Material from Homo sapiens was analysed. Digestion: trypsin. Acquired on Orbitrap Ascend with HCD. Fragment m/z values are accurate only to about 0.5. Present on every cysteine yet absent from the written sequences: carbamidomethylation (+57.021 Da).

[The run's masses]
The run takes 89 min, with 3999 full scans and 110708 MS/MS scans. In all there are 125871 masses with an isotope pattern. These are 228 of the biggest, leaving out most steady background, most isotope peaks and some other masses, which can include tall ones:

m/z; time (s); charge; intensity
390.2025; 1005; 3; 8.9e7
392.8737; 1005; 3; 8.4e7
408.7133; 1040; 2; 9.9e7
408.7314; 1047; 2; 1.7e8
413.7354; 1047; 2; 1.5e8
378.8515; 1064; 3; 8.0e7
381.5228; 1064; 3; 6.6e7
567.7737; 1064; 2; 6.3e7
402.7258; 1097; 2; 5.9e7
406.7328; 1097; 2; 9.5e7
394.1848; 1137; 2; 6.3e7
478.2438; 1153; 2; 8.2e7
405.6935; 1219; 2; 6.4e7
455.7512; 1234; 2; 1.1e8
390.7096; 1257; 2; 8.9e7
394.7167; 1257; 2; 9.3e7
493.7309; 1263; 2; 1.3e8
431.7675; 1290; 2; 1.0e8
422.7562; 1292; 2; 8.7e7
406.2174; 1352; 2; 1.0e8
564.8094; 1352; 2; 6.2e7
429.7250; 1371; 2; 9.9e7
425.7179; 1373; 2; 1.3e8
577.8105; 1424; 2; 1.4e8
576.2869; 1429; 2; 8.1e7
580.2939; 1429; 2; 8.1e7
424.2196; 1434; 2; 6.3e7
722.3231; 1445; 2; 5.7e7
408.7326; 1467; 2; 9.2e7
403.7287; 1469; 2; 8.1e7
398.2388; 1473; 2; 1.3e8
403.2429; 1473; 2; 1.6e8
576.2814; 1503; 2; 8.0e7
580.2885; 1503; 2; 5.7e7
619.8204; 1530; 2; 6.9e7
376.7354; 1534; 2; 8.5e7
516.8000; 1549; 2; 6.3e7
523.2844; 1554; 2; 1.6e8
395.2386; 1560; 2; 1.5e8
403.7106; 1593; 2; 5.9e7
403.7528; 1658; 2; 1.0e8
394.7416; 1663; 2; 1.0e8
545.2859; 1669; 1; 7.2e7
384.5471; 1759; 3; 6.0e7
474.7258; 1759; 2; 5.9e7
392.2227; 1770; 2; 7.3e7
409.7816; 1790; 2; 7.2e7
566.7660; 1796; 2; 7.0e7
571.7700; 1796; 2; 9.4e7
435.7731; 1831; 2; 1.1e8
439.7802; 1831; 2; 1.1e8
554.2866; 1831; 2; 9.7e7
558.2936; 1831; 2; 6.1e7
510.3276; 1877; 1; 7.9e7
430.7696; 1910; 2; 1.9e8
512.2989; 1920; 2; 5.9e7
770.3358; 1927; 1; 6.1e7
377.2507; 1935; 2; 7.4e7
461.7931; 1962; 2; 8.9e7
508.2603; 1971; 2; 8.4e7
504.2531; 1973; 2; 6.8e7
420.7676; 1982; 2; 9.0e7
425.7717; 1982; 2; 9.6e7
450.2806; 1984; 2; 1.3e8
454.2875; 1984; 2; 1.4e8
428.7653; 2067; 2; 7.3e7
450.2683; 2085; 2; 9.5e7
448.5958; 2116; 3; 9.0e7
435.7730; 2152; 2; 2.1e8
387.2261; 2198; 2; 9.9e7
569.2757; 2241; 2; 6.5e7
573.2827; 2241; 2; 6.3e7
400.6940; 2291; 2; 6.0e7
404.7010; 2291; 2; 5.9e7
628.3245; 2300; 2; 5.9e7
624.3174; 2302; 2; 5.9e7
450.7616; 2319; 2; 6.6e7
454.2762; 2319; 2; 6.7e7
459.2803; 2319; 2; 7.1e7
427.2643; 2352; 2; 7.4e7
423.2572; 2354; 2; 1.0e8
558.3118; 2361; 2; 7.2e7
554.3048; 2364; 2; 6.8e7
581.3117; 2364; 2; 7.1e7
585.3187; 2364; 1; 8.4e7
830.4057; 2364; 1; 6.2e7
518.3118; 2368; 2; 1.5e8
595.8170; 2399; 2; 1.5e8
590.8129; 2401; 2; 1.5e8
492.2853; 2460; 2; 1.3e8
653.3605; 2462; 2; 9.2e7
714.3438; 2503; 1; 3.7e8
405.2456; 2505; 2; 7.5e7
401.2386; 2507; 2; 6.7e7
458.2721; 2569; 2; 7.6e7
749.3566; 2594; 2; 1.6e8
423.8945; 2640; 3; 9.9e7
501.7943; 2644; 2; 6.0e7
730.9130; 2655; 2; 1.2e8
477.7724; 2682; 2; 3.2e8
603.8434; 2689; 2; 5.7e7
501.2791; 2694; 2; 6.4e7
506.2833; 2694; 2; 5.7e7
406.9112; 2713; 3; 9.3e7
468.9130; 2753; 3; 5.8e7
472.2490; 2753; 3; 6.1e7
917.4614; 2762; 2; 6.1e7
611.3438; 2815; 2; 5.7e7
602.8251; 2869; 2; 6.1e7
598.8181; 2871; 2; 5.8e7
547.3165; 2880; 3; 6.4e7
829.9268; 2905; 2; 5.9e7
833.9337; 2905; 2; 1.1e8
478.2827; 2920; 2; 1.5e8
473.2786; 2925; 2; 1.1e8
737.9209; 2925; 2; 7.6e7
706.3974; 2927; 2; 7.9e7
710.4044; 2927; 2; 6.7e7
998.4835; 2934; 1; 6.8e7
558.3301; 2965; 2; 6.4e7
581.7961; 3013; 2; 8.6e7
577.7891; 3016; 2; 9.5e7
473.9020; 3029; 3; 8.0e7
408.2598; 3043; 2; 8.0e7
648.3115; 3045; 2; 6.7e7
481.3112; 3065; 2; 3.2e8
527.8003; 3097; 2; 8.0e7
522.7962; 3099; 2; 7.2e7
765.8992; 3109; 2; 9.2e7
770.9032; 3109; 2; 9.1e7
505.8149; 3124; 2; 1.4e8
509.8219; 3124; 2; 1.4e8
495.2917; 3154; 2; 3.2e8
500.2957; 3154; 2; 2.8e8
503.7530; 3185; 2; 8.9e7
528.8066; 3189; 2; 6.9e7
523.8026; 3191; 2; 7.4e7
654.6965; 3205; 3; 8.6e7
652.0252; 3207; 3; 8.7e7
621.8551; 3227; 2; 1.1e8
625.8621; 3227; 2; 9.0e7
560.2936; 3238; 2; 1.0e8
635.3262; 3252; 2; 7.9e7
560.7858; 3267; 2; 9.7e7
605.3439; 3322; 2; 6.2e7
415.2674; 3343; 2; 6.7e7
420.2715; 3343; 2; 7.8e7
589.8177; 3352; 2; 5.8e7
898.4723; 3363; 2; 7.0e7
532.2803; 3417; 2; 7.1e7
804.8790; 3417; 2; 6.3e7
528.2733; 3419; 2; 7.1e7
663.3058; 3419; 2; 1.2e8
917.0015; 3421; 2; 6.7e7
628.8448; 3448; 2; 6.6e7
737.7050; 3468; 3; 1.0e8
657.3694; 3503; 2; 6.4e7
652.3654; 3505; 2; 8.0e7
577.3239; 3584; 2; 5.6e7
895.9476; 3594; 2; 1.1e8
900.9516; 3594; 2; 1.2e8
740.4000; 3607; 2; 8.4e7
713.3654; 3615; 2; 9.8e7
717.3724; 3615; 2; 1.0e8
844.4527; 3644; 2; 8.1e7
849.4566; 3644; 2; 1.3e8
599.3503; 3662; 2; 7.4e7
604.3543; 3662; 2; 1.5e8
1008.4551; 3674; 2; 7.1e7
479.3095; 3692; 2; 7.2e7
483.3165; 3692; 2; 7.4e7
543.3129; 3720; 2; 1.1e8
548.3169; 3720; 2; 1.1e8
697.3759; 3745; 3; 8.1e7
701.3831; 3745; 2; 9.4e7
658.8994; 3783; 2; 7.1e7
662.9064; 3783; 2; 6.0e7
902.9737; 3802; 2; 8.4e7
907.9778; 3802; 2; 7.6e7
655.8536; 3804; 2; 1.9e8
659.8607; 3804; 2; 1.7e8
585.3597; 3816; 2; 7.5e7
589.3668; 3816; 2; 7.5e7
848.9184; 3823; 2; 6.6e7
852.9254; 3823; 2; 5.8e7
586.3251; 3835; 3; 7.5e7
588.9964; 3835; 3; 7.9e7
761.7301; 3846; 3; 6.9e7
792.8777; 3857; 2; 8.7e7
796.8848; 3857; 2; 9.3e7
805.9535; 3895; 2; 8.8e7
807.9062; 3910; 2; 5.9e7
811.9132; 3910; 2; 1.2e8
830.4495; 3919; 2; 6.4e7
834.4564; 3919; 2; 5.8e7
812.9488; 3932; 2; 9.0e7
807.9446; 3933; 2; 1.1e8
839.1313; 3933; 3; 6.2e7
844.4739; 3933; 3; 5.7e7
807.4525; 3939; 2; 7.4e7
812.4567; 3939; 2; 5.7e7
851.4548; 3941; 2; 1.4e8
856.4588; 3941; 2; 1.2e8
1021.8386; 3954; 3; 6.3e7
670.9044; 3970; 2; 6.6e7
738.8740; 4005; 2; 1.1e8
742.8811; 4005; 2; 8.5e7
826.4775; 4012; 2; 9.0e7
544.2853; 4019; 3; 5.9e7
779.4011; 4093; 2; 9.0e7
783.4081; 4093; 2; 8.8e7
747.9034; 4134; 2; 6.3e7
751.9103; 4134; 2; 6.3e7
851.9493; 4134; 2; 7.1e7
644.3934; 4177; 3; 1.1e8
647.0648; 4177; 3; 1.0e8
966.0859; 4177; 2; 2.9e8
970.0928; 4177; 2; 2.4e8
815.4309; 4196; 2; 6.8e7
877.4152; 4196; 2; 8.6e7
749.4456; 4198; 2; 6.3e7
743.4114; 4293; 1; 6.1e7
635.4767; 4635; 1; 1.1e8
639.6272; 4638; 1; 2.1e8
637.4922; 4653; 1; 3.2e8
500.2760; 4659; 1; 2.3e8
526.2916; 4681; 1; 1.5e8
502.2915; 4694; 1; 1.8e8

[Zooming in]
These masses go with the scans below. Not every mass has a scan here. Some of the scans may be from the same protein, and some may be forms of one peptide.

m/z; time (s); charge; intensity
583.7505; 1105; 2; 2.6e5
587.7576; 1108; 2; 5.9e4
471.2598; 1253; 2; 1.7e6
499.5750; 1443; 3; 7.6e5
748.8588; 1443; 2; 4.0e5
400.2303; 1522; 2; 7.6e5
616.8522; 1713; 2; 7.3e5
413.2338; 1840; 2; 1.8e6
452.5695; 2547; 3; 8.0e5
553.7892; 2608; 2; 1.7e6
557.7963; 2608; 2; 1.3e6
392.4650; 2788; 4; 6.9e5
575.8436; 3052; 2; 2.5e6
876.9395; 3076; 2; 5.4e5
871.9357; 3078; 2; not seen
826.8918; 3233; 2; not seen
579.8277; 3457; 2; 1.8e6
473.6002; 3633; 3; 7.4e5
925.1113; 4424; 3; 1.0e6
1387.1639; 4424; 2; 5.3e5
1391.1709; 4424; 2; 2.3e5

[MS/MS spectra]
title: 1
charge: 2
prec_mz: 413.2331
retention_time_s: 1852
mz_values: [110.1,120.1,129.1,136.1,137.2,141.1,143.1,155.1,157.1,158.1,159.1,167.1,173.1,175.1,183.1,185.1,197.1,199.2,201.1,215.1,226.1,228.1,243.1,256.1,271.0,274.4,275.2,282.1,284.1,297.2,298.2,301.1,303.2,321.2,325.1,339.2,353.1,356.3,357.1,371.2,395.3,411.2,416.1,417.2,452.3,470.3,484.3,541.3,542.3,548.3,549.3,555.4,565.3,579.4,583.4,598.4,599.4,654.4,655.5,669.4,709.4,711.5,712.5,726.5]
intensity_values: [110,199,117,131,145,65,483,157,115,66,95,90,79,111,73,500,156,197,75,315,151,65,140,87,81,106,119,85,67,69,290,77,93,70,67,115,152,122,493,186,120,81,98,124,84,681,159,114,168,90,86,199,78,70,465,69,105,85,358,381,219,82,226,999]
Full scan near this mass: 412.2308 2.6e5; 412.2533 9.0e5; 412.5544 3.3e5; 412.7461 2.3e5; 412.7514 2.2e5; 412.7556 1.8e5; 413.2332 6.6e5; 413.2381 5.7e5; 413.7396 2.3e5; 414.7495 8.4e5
Candidate: VGNALWR[+10.0083]
Chance of being right: 99%
Runners-up: none close
Explained peaks:
129.1 a2
157.1 b2
159.1 Imm-W
167.1 y1-H2O
185.1 y1
243.1 a3
271.0 b3
325.1 b4-NH3
371.2 y2
484.3 y3
555.4 y4
669.4 y5
709.4 y6-NH3
726.5 y6

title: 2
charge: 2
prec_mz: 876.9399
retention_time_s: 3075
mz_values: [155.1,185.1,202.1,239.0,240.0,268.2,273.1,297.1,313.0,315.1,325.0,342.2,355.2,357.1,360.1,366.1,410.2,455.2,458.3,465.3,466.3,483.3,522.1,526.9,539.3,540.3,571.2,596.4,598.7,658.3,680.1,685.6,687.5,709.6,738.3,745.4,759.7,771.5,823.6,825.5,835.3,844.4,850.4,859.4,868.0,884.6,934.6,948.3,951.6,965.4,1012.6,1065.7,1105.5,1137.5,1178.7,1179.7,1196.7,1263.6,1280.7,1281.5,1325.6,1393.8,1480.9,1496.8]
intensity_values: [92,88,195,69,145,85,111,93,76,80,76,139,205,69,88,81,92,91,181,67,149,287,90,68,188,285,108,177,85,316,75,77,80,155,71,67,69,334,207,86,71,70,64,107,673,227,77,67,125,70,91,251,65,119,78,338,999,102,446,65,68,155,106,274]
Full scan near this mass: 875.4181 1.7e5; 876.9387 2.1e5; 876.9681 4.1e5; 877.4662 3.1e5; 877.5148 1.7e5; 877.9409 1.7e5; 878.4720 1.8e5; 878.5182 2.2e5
Candidate: QQGNEPSQILSLTGDR[+10.0083]
Chance of being right: 99%
Runners-up: none close
Explained peaks:
185.1 y1
239.0 b2-H2O
240.0 b2-NH3
297.1 b3-NH3
357.1 y3
410.2 b4-H2O
458.3 y4
539.3 b5-H2O
540.3 b5-NH3
571.2 y5
658.3 y6
771.5 y7
868.0 precursor-H2O²⁺
884.6 y8
965.4 b9-NH3
1012.6 y9
1178.7 y11-H2O
1179.7 y11-NH3
1196.7 y11
1325.6 y12
1496.8 y14

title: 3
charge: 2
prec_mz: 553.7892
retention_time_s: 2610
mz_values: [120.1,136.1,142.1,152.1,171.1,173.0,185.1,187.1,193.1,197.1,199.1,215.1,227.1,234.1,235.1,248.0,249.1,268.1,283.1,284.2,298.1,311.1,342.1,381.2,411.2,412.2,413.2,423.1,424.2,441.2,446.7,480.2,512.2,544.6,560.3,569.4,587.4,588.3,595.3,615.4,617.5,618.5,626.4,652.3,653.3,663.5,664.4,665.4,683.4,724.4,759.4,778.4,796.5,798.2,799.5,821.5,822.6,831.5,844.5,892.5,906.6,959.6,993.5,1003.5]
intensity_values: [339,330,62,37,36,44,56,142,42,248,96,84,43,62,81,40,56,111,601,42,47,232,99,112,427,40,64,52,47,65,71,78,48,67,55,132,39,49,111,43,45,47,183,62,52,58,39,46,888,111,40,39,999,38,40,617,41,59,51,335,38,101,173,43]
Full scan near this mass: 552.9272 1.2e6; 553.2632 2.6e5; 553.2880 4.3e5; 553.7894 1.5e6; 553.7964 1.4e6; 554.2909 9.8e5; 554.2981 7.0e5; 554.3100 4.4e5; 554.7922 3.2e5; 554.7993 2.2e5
Candidate: LTAPEDVFSK
Chance of being right: 99%
Runners-up: none close
Explained peaks:
120.1 Imm-F
187.1 a2
197.1 b2-H2O
215.1 b2
234.1 y2
268.1 b3-H2O
298.1 y5²⁺
381.2 y3
411.2 y7²⁺
446.7 y8²⁺
480.2 y4
512.2 b5
595.3 y5
724.4 y6
821.5 y7
822.6 y7 M+1
892.5 y8
993.5 y9

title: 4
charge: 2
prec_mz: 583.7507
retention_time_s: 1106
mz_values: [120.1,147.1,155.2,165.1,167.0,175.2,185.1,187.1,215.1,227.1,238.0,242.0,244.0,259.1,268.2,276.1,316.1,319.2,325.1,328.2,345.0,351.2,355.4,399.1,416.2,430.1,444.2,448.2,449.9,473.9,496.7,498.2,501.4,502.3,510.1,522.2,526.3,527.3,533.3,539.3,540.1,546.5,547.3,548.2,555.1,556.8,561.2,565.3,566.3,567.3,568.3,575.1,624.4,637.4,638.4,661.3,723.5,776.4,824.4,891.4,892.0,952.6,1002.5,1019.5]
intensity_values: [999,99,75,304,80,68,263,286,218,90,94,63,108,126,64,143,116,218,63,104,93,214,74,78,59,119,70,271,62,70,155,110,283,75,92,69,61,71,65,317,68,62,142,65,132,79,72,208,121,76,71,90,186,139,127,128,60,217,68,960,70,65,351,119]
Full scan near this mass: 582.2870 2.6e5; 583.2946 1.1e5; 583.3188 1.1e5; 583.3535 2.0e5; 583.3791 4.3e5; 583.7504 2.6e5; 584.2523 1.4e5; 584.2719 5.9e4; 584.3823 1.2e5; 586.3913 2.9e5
Candidate: FQDDNVEGDK
Chance of being right: 99%
Runners-up: none close
Explained peaks:
147.1 y1
259.1 b2-NH3
276.1 b2
319.2 y3
430.1 y4-H2O
448.2 y4
501.4 y9-H2O²⁺
547.3 y5
548.2 y5 M+1
661.3 y6
776.4 y7
891.4 y8
1002.5 y9-NH3 or b9-H2O
1019.5 y9

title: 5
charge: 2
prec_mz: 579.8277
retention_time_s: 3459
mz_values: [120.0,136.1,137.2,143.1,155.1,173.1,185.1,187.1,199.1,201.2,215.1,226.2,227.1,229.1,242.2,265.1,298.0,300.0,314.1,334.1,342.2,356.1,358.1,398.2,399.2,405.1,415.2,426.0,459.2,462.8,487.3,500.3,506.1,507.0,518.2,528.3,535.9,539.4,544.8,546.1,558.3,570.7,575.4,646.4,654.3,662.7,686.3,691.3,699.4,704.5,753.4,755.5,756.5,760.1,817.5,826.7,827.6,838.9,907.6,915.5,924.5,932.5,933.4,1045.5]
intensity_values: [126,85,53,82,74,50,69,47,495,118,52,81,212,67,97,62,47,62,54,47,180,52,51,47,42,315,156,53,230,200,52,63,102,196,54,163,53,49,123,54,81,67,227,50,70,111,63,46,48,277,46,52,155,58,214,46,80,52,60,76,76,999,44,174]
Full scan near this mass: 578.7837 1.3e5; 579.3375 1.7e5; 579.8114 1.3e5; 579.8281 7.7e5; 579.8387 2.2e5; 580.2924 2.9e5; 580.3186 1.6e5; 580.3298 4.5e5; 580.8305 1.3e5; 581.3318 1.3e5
Candidate: LLDIEGLYSK[+8.0142]
Chance of being right: 99%
Runners-up: none close
Explained peaks:
136.1 Imm-Y
155.1 y1
199.1 a2
227.1 b2
242.2 y2
342.2 b3
405.1 y3
500.3 y4-H2O
518.2 y4
558.3 y5-NH3
575.4 y5
686.3 y6-H2O
704.5 y6
817.5 y7
915.5 y8-NH3
932.5 y8
933.4 y8 M+1
1045.5 y9

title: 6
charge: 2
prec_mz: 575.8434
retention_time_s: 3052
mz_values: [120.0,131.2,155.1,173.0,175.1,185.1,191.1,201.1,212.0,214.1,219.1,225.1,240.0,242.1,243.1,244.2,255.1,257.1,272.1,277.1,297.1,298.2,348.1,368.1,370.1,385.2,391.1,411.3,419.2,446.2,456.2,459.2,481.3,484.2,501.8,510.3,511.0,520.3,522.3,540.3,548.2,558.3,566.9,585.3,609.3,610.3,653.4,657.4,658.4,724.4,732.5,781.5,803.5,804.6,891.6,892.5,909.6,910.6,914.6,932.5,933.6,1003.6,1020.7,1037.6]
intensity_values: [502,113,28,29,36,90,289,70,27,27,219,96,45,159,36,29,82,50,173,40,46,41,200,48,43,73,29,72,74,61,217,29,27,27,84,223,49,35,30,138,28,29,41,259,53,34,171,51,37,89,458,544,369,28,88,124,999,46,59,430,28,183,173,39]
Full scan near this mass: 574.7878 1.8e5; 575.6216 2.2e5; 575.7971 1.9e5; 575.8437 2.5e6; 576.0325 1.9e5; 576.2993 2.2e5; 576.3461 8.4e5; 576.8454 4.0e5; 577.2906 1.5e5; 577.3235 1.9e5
Candidate: IQQGALELLR[+10.0083]
Chance of being right: 99%
Runners-up: none close
Explained peaks:
185.1 y1
214.1 a2
225.1 b2-NH3
242.1 b2
298.2 y2
370.1 b3
411.3 y3
481.3 b5-NH3
510.3 y9-H2O²⁺
522.3 y4-H2O
540.3 y4
566.9 precursor-H2O²⁺
653.4 y5
724.4 y6
781.5 y7
891.6 y8-H2O
892.5 y8-NH3
909.6 y8
910.6 y8 M+1
1020.7 y9-NH3
1037.6 y9

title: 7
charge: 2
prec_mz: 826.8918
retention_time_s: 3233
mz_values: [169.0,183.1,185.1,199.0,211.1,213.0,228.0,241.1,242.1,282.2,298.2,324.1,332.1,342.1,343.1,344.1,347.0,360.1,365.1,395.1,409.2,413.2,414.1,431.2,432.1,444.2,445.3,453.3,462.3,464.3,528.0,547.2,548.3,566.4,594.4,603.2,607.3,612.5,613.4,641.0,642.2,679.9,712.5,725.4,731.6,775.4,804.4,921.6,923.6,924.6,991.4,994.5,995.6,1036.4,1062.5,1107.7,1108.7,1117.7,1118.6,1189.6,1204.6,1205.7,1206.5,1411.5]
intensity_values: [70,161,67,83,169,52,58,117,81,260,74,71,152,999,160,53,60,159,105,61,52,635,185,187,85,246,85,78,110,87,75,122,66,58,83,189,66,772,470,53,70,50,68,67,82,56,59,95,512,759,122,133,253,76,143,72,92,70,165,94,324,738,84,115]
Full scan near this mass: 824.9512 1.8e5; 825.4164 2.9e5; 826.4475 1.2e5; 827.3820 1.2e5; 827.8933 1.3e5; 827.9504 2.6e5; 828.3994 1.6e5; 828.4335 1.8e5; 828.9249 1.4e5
Candidate: LQDSFASETNLDFR[+10.0083]
Chance of being right: 80%
Runners-up: other 20%
Explained peaks:
185.1 y1
332.1 y2
444.2 b4
445.3 b4 M+1
775.4 y6
991.4 y8
1062.5 y9
1189.6 b11-NH3
1411.5 y12

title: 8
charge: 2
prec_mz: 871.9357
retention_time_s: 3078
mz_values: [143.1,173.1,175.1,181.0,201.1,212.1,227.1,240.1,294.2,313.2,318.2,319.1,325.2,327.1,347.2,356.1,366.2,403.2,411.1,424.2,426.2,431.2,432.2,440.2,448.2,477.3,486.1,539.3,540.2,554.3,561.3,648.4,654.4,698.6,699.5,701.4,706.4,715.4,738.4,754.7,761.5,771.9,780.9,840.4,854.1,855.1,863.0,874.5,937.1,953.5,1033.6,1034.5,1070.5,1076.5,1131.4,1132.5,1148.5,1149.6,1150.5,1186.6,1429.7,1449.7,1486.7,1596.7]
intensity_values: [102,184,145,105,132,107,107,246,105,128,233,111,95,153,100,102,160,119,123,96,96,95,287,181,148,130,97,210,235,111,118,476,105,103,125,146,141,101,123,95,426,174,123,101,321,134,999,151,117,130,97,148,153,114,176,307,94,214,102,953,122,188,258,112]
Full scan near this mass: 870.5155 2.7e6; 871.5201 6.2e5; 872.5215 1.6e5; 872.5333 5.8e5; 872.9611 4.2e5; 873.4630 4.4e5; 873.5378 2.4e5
Compared with scan 2, the neutral mass is about 10.01 Da lighter. Moved by the same mass: scan 2's y1 to 175.1, y3 to 347.2, y4 to 448.2, y5 to 561.3, y6 to 648.4.
Candidate: QQGNEPSQILSLTGDR
Chance of being right: 99%
Runners-up: none close
Explained peaks:
175.1 y1
240.1 b2-NH3
347.2 y3
411.1 b4-NH3
431.2 y4-NH3
448.2 y4
539.3 b5-H2O
540.2 b5-NH3
561.3 y5
648.4 y6
654.4 b6
715.4 y13²⁺
761.5 y7
863.0 precursor-H2O²⁺
874.5 y8
1186.6 y11
1429.7 y13
1486.7 y14

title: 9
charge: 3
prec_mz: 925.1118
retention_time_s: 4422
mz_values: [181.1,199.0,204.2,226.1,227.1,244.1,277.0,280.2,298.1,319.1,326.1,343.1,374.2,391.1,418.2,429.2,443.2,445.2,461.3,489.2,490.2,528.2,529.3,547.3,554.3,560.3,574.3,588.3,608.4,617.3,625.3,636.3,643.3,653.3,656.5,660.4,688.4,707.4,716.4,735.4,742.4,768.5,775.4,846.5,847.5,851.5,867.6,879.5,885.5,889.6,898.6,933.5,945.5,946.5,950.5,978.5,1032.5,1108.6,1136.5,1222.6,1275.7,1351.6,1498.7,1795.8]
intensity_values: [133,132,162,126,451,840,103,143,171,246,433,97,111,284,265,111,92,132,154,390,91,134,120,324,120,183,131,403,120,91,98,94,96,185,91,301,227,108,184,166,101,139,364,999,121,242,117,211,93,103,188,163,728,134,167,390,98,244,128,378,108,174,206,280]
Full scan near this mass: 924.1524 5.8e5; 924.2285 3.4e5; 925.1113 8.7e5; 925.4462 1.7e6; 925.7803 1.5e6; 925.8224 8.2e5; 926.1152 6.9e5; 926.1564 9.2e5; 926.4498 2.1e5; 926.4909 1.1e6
Candidate: DQFPEVYVPTVFENYVADIEVDGK
Chance of being right: 99%
Runners-up: none close
Explained peaks:
204.2 y2
226.1 b2-H2O
227.1 b2-NH3
244.1 b2
319.1 y3
374.2 b3-NH3
391.1 b3
418.2 y4
547.3 y5
617.3 b5
660.4 y6
716.4 b6
775.4 y7
846.5 y8
847.5 y8 M+1
879.5 b7
889.6 y16-H2O²⁺
898.6 y16²⁺
945.5 y9
946.5 y9 M+1
950.5 a8
978.5 b8
1108.6 y10
1222.6 y11
1275.7 b11
1351.6 y12
1498.7 y13
1795.8 y16

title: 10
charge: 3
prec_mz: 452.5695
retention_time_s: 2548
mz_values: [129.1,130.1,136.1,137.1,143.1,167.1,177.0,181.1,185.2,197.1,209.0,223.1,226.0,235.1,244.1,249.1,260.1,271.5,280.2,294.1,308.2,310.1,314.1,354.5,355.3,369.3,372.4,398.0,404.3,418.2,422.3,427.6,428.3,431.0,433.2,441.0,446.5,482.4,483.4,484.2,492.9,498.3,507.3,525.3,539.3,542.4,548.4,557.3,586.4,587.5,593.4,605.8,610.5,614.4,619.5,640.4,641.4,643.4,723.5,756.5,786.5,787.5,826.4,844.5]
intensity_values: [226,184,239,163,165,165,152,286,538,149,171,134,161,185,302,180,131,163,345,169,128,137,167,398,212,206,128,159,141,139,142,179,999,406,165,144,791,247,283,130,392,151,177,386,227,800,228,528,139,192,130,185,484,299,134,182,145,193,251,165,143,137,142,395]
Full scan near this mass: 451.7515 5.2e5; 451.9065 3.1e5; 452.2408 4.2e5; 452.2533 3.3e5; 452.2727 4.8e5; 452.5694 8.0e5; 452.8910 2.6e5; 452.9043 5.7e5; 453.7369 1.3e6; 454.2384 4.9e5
Candidate: QNEEFR[+10.0083]PFIR[+10.0083]
Chance of being right: 99%
Runners-up: none close
Explained peaks:
167.1 y1-H2O
185.2 y1
226.0 b2-NH3
280.2 y2-H2O
354.5 y5²⁺
428.3 y6²⁺
446.5 precursor-H2O³⁺
492.9 y7²⁺
542.4 y4
557.3 y8²⁺
586.4 b9²⁺
614.4 y9²⁺

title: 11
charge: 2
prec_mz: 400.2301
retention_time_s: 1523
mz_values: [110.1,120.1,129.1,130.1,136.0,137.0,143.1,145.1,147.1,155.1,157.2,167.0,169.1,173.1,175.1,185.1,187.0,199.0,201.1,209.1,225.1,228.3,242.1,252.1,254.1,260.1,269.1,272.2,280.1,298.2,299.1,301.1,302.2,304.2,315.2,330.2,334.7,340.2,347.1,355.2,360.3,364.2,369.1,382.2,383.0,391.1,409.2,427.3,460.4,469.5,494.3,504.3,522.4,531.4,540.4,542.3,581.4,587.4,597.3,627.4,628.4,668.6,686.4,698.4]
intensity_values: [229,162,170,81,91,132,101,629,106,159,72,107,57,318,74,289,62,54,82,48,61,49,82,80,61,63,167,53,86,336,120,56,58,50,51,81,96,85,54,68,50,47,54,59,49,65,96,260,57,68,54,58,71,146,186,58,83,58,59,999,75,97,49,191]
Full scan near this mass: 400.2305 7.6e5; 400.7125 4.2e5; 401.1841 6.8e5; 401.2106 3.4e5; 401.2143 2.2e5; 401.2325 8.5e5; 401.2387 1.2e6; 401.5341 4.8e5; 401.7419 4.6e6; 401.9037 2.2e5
Candidate: TASIELR[+10.0083]
Chance of being right: 99%
Runners-up: none close
Explained peaks:
145.1 a2
155.1 b2-H2O
173.1 b2
185.1 y1
242.1 b3-H2O
260.1 b3
280.1 y2-H2O
298.2 y2
355.2 b4-H2O
427.3 y3
522.4 y4-H2O
540.4 y4
587.4 a6
597.3 b6-H2O
627.4 y5
628.4 y5 M+1
698.4 y6

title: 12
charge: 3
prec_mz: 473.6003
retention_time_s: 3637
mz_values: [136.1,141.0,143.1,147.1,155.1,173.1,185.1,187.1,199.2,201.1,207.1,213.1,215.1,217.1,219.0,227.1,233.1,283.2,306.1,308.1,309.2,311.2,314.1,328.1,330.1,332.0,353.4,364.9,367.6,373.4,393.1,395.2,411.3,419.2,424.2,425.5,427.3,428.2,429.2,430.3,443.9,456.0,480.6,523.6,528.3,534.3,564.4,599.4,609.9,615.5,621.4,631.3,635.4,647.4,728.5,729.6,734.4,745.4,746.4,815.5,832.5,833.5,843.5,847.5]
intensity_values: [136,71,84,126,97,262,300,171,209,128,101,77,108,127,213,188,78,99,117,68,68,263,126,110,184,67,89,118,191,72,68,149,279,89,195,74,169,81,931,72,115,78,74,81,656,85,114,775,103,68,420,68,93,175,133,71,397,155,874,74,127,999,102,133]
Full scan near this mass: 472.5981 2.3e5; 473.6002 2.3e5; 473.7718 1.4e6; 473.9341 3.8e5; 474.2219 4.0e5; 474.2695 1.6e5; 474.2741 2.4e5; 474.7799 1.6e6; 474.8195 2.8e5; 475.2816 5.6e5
Candidate: EDTLLLIGHLER[+10.0083]
Chance of being right: 99%
Runners-up: none close
Explained peaks:
185.1 y1
217.1 a2
227.1 b2-H2O
311.2 y5²⁺
314.1 y2
328.1 b3-H2O
419.2 b8-H2O²⁺
424.2 y7²⁺
427.3 y3
528.3 y9-H2O²⁺
564.4 y4
621.4 y5
734.4 y6
847.5 y7

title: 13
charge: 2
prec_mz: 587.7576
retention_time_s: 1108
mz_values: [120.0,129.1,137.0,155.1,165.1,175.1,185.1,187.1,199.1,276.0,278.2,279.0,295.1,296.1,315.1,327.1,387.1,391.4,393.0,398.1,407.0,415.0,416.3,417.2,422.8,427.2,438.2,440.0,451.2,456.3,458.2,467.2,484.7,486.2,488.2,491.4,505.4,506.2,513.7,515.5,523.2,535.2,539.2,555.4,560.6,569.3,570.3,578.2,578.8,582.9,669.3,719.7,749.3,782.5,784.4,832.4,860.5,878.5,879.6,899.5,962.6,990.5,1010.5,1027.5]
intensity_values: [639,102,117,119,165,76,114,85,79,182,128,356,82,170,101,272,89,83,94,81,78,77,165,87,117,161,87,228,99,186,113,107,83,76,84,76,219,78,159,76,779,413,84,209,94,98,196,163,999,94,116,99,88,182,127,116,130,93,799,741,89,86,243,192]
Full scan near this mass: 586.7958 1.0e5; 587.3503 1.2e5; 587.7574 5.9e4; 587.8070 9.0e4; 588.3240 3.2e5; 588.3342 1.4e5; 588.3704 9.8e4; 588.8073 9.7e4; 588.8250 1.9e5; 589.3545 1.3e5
Relative to scan 4, this peptide measures about 8.01 Da heavier. Moved by the same mass: scan 4's y1 to 155.1, y3 to 327.1, y4 to 456.3, y5 to 555.4, y6 to 669.3.
Candidate: FQDDNVEGDK[+8.0142]
Chance of being right: 99%
Runners-up: none close
Explained peaks:
155.1 y1
278.2 y5²⁺
327.1 y3
393.0 y7²⁺
456.3 y4
488.2 b4-H2O
506.2 b4
555.4 y5
578.8 precursor-H2O²⁺
669.3 y6
784.4 y7
899.5 y8
1027.5 y9

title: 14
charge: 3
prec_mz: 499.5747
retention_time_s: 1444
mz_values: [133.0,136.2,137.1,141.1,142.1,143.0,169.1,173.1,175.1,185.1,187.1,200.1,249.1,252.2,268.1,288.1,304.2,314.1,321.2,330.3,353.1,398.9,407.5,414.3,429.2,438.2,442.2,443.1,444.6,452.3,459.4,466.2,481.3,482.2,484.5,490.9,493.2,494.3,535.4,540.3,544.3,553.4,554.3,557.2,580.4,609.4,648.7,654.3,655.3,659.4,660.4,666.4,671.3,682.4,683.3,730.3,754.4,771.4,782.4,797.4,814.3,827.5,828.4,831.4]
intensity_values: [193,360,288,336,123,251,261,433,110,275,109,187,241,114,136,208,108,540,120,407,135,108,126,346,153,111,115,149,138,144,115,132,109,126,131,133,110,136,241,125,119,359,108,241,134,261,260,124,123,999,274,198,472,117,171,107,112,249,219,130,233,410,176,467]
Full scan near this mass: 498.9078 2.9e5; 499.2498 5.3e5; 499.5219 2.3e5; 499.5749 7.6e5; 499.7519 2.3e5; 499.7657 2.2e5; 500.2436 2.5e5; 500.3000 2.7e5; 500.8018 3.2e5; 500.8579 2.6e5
Candidate: SIK[+8.0142]DTICNQDER[+10.0083]
Chance of being right: 99%
Runners-up: none close
Explained peaks:
169.1 b3²⁺
173.1 a2
185.1 y1
314.1 y2
429.2 y3
452.3 b4
540.3 y4-NH3
553.4 b5
554.3 b5 M+1
557.2 y4
654.3 y5-NH3
666.4 b6
671.3 y5
831.4 y6

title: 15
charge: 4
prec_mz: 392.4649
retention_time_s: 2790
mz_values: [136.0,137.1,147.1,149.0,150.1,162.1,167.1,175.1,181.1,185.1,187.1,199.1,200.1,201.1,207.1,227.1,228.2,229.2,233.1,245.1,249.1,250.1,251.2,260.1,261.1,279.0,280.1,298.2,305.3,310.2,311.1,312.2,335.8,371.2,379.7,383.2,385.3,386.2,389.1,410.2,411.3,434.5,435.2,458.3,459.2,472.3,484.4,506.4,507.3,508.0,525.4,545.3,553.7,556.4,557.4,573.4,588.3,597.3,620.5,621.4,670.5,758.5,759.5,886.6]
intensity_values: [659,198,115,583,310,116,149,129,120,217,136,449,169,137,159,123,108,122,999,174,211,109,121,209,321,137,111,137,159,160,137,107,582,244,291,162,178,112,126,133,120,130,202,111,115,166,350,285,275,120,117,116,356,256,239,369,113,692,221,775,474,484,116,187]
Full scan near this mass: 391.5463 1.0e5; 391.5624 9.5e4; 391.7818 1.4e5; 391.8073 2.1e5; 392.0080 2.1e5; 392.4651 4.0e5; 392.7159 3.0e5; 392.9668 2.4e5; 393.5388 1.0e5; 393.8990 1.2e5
Candidate: LLFSGYQHHLSVR[+10.0083]
Chance of being right: 99%
Runners-up: none close
Explained peaks:
136.0 Imm-Y
185.1 y1
199.1 a2
227.1 b2
371.2 y3
379.7 y6²⁺
484.4 y4
525.4 y8²⁺
553.7 y9²⁺
597.3 y10²⁺
621.4 y5
758.5 y6
759.5 y6 M+1
886.6 y7

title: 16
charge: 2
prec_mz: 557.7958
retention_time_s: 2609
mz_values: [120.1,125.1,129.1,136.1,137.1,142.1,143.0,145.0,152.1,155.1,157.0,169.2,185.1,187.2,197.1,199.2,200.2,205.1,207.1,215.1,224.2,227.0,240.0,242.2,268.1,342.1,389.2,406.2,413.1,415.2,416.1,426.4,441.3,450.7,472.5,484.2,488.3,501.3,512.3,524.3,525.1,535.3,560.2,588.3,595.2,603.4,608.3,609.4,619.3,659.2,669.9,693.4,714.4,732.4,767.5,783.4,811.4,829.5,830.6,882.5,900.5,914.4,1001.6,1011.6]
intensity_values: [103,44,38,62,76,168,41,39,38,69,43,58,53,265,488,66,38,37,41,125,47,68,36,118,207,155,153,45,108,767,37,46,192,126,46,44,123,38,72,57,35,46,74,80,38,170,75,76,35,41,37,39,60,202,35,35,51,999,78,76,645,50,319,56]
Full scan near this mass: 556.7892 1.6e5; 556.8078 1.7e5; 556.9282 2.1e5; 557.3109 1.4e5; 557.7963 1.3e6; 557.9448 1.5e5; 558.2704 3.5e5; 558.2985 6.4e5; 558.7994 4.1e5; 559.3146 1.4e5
Against scan 3, the neutral mass is about 8.01 Da heavier. The peaks in common include that scan's b2 and b5. Shifted by that mass: scan 3's y2 to 242.2, y3 to 389.2, y4 to 488.3, y5 to 603.4, y6 to 732.4.
Candidate: LTAPEDVFSK[+8.0142]
Chance of being right: 99%
Runners-up: none close
Explained peaks:
120.1 Imm-F
137.1 y1-H2O
155.1 y1
187.2 a2
197.1 b2-H2O
215.1 b2
224.2 y2-H2O
242.2 y2
268.1 b3-H2O
389.2 y3
415.2 y7²⁺
450.7 y8²⁺
488.3 y4
501.3 y9²⁺
512.3 b5
603.4 y5
714.4 y6-H2O
732.4 y6
811.4 y7-H2O
829.5 y7
830.6 y7 M+1
882.5 y8-H2O
900.5 y8
1001.6 y9

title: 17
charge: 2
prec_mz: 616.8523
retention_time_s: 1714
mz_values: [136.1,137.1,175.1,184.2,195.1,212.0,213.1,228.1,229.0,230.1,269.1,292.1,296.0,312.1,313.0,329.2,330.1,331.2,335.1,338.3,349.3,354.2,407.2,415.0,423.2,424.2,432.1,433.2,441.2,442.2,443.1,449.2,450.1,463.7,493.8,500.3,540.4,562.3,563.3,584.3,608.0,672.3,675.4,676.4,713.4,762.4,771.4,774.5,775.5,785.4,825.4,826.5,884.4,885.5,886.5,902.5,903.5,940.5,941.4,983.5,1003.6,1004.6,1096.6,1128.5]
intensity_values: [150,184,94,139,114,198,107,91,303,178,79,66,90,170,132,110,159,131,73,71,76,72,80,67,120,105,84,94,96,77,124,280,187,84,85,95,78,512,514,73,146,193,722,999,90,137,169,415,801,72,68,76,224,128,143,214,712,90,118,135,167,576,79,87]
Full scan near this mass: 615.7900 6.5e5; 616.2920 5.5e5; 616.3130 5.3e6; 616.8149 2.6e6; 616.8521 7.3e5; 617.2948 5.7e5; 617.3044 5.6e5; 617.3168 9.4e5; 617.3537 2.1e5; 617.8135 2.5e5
Candidate: K[+8.0142]LVIVGDGACGK[+8.0142]
Chance of being right: 99%
Runners-up: none close
Explained peaks:
137.1 y1-H2O
195.1 y2-NH3
212.0 y2
349.3 b3
354.2 y3-H2O
443.1 y4
500.3 y5
608.0 precursor-H2O²⁺
672.3 y7
771.4 y8
884.4 y9
885.5 y9 M+1
983.5 y10
1003.6 b10-H2O
1004.6 b10-NH3
1096.6 y11

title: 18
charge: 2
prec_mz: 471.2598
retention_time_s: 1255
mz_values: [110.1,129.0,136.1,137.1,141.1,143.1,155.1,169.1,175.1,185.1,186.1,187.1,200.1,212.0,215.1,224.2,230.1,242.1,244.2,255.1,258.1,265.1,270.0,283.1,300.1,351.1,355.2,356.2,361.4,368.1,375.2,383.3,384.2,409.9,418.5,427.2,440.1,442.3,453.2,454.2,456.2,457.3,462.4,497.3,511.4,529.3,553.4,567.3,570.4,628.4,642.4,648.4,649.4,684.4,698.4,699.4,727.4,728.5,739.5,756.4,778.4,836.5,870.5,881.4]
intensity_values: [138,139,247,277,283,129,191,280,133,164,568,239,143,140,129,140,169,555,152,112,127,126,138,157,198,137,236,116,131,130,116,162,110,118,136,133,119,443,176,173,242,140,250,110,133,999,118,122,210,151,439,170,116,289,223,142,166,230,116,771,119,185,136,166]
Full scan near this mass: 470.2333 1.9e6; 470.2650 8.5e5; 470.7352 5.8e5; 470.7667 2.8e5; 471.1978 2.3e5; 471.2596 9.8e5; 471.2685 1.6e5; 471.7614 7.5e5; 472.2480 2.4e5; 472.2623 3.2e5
Candidate: ANNLSSLSK[+8.0142]
Chance of being right: 99%
Runners-up: none close
Explained peaks:
137.1 y1-H2O
155.1 y1
169.1 b2-NH3
186.1 b2
242.1 y2
265.1 y5²⁺
283.1 b3-NH3
300.1 b3
355.2 y3
442.3 y4
462.4 precursor-H2O²⁺
529.3 y5
642.4 y6
756.4 y7
870.5 y8

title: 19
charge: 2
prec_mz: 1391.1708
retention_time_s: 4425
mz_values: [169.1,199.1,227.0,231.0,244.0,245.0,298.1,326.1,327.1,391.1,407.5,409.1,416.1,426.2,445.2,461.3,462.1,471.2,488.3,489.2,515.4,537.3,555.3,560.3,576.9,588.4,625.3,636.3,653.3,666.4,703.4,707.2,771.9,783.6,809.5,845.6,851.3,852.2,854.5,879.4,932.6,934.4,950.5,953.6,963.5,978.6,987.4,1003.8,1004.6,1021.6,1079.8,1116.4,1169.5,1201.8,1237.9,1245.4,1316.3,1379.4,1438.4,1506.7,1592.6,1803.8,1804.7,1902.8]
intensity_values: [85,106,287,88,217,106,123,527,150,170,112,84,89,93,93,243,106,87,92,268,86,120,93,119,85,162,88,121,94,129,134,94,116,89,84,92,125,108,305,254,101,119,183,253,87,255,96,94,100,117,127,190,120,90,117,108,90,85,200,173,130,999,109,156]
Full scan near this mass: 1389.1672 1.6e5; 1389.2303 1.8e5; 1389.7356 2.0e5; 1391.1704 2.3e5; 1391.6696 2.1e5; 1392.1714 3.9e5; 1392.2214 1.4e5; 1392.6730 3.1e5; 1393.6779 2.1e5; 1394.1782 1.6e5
Compared with scan 9, this peptide measures about 8.01 Da heavier. Recurring here: that scan's b2, b3, b7 and b8. Moved by the same mass: scan 9's y4 to 426.2, y5 to 555.3, y7 to 783.6, y8 to 854.5, y9 to 953.6.
Candidate: DQFPEVYVPTVFENYVADIEVDGK[+8.0142]
Chance of being right: 99%
Runners-up: none close
Explained peaks:
227.0 b2-NH3
244.0 b2
391.1 b3
409.1 y4-NH3
426.2 y4
471.2 b4-NH3
488.3 b4
537.3 y5-H2O
555.3 y5
783.6 y7
851.3 a7
854.5 y8
879.4 b7
950.5 a8
953.6 y9
978.6 b8
1116.4 y10
1506.7 y13
1803.8 y16
1804.7 y16 M+1
1902.8 y17

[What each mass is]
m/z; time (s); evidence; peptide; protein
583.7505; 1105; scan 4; FQDDNVEGDK; NUP205
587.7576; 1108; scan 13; FQDDNVEGDK[+8.0142]; NUP205
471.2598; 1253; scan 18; ANNLSSLSK[+8.0142]; SEC22B
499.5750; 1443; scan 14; SIK[+8.0142]DTICNQDER[+10.0083]; CORO1C
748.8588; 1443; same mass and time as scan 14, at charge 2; SIK[+8.0142]DTICNQDER[+10.0083]; CORO1C
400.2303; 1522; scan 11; TASIELR[+10.0083]; NUP205 (or a close relative)
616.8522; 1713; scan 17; K[+8.0142]LVIVGDGACGK[+8.0142]; RHOA (or a close relative)
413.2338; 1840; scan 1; VGNALWR[+10.0083]; NUP205
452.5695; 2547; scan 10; QNEEFR[+10.0083]PFIR[+10.0083]; RER1
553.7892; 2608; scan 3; LTAPEDVFSK; NUP205
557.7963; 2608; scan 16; LTAPEDVFSK[+8.0142]; NUP205
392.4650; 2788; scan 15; LLFSGYQHHLSVR[+10.0083]; CLN6
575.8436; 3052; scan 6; IQQGALELLR[+10.0083]; NUP205
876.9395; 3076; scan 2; QQGNEPSQILSLTGDR[+10.0083]; NUP43
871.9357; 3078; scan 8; QQGNEPSQILSLTGDR; NUP43
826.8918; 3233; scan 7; LQDSFASETNLDFR[+10.0083] (uncertain); NUP205, if the peptide is right
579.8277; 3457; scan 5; LLDIEGLYSK[+8.0142]; NUP205
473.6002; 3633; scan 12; EDTLLLIGHLER[+10.0083]; NUP205
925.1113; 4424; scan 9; DQFPEVYVPTVFENYVADIEVDGK; RHOA
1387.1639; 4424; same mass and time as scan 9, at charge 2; DQFPEVYVPTVFENYVADIEVDGK; RHOA
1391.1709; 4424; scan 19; DQFPEVYVPTVFENYVADIEVDGK[+8.0142]; RHOA

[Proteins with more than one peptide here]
- Scans 1, 3, 4, 5, 6, 11, 12, 13 and 16: 7 peptides of Nuclear pore complex protein Nup205 (NUP205, Q92621). These scans cover residues 24-30, 244-255, 1119-1125, 1452-1461, 1566-1575, 1733-1742 and 1979-1988 of its 2012 residues. 1 of the peptides could also come from a close relative. Scan 7 may belong here too.
- Scans 9, 17 and 19: 2 peptides of Transforming protein RhoA (RHOA, P61586). These scans cover residues 7-18 and 28-51 of its 193 residues. 1 of the peptides could also come from a close relative.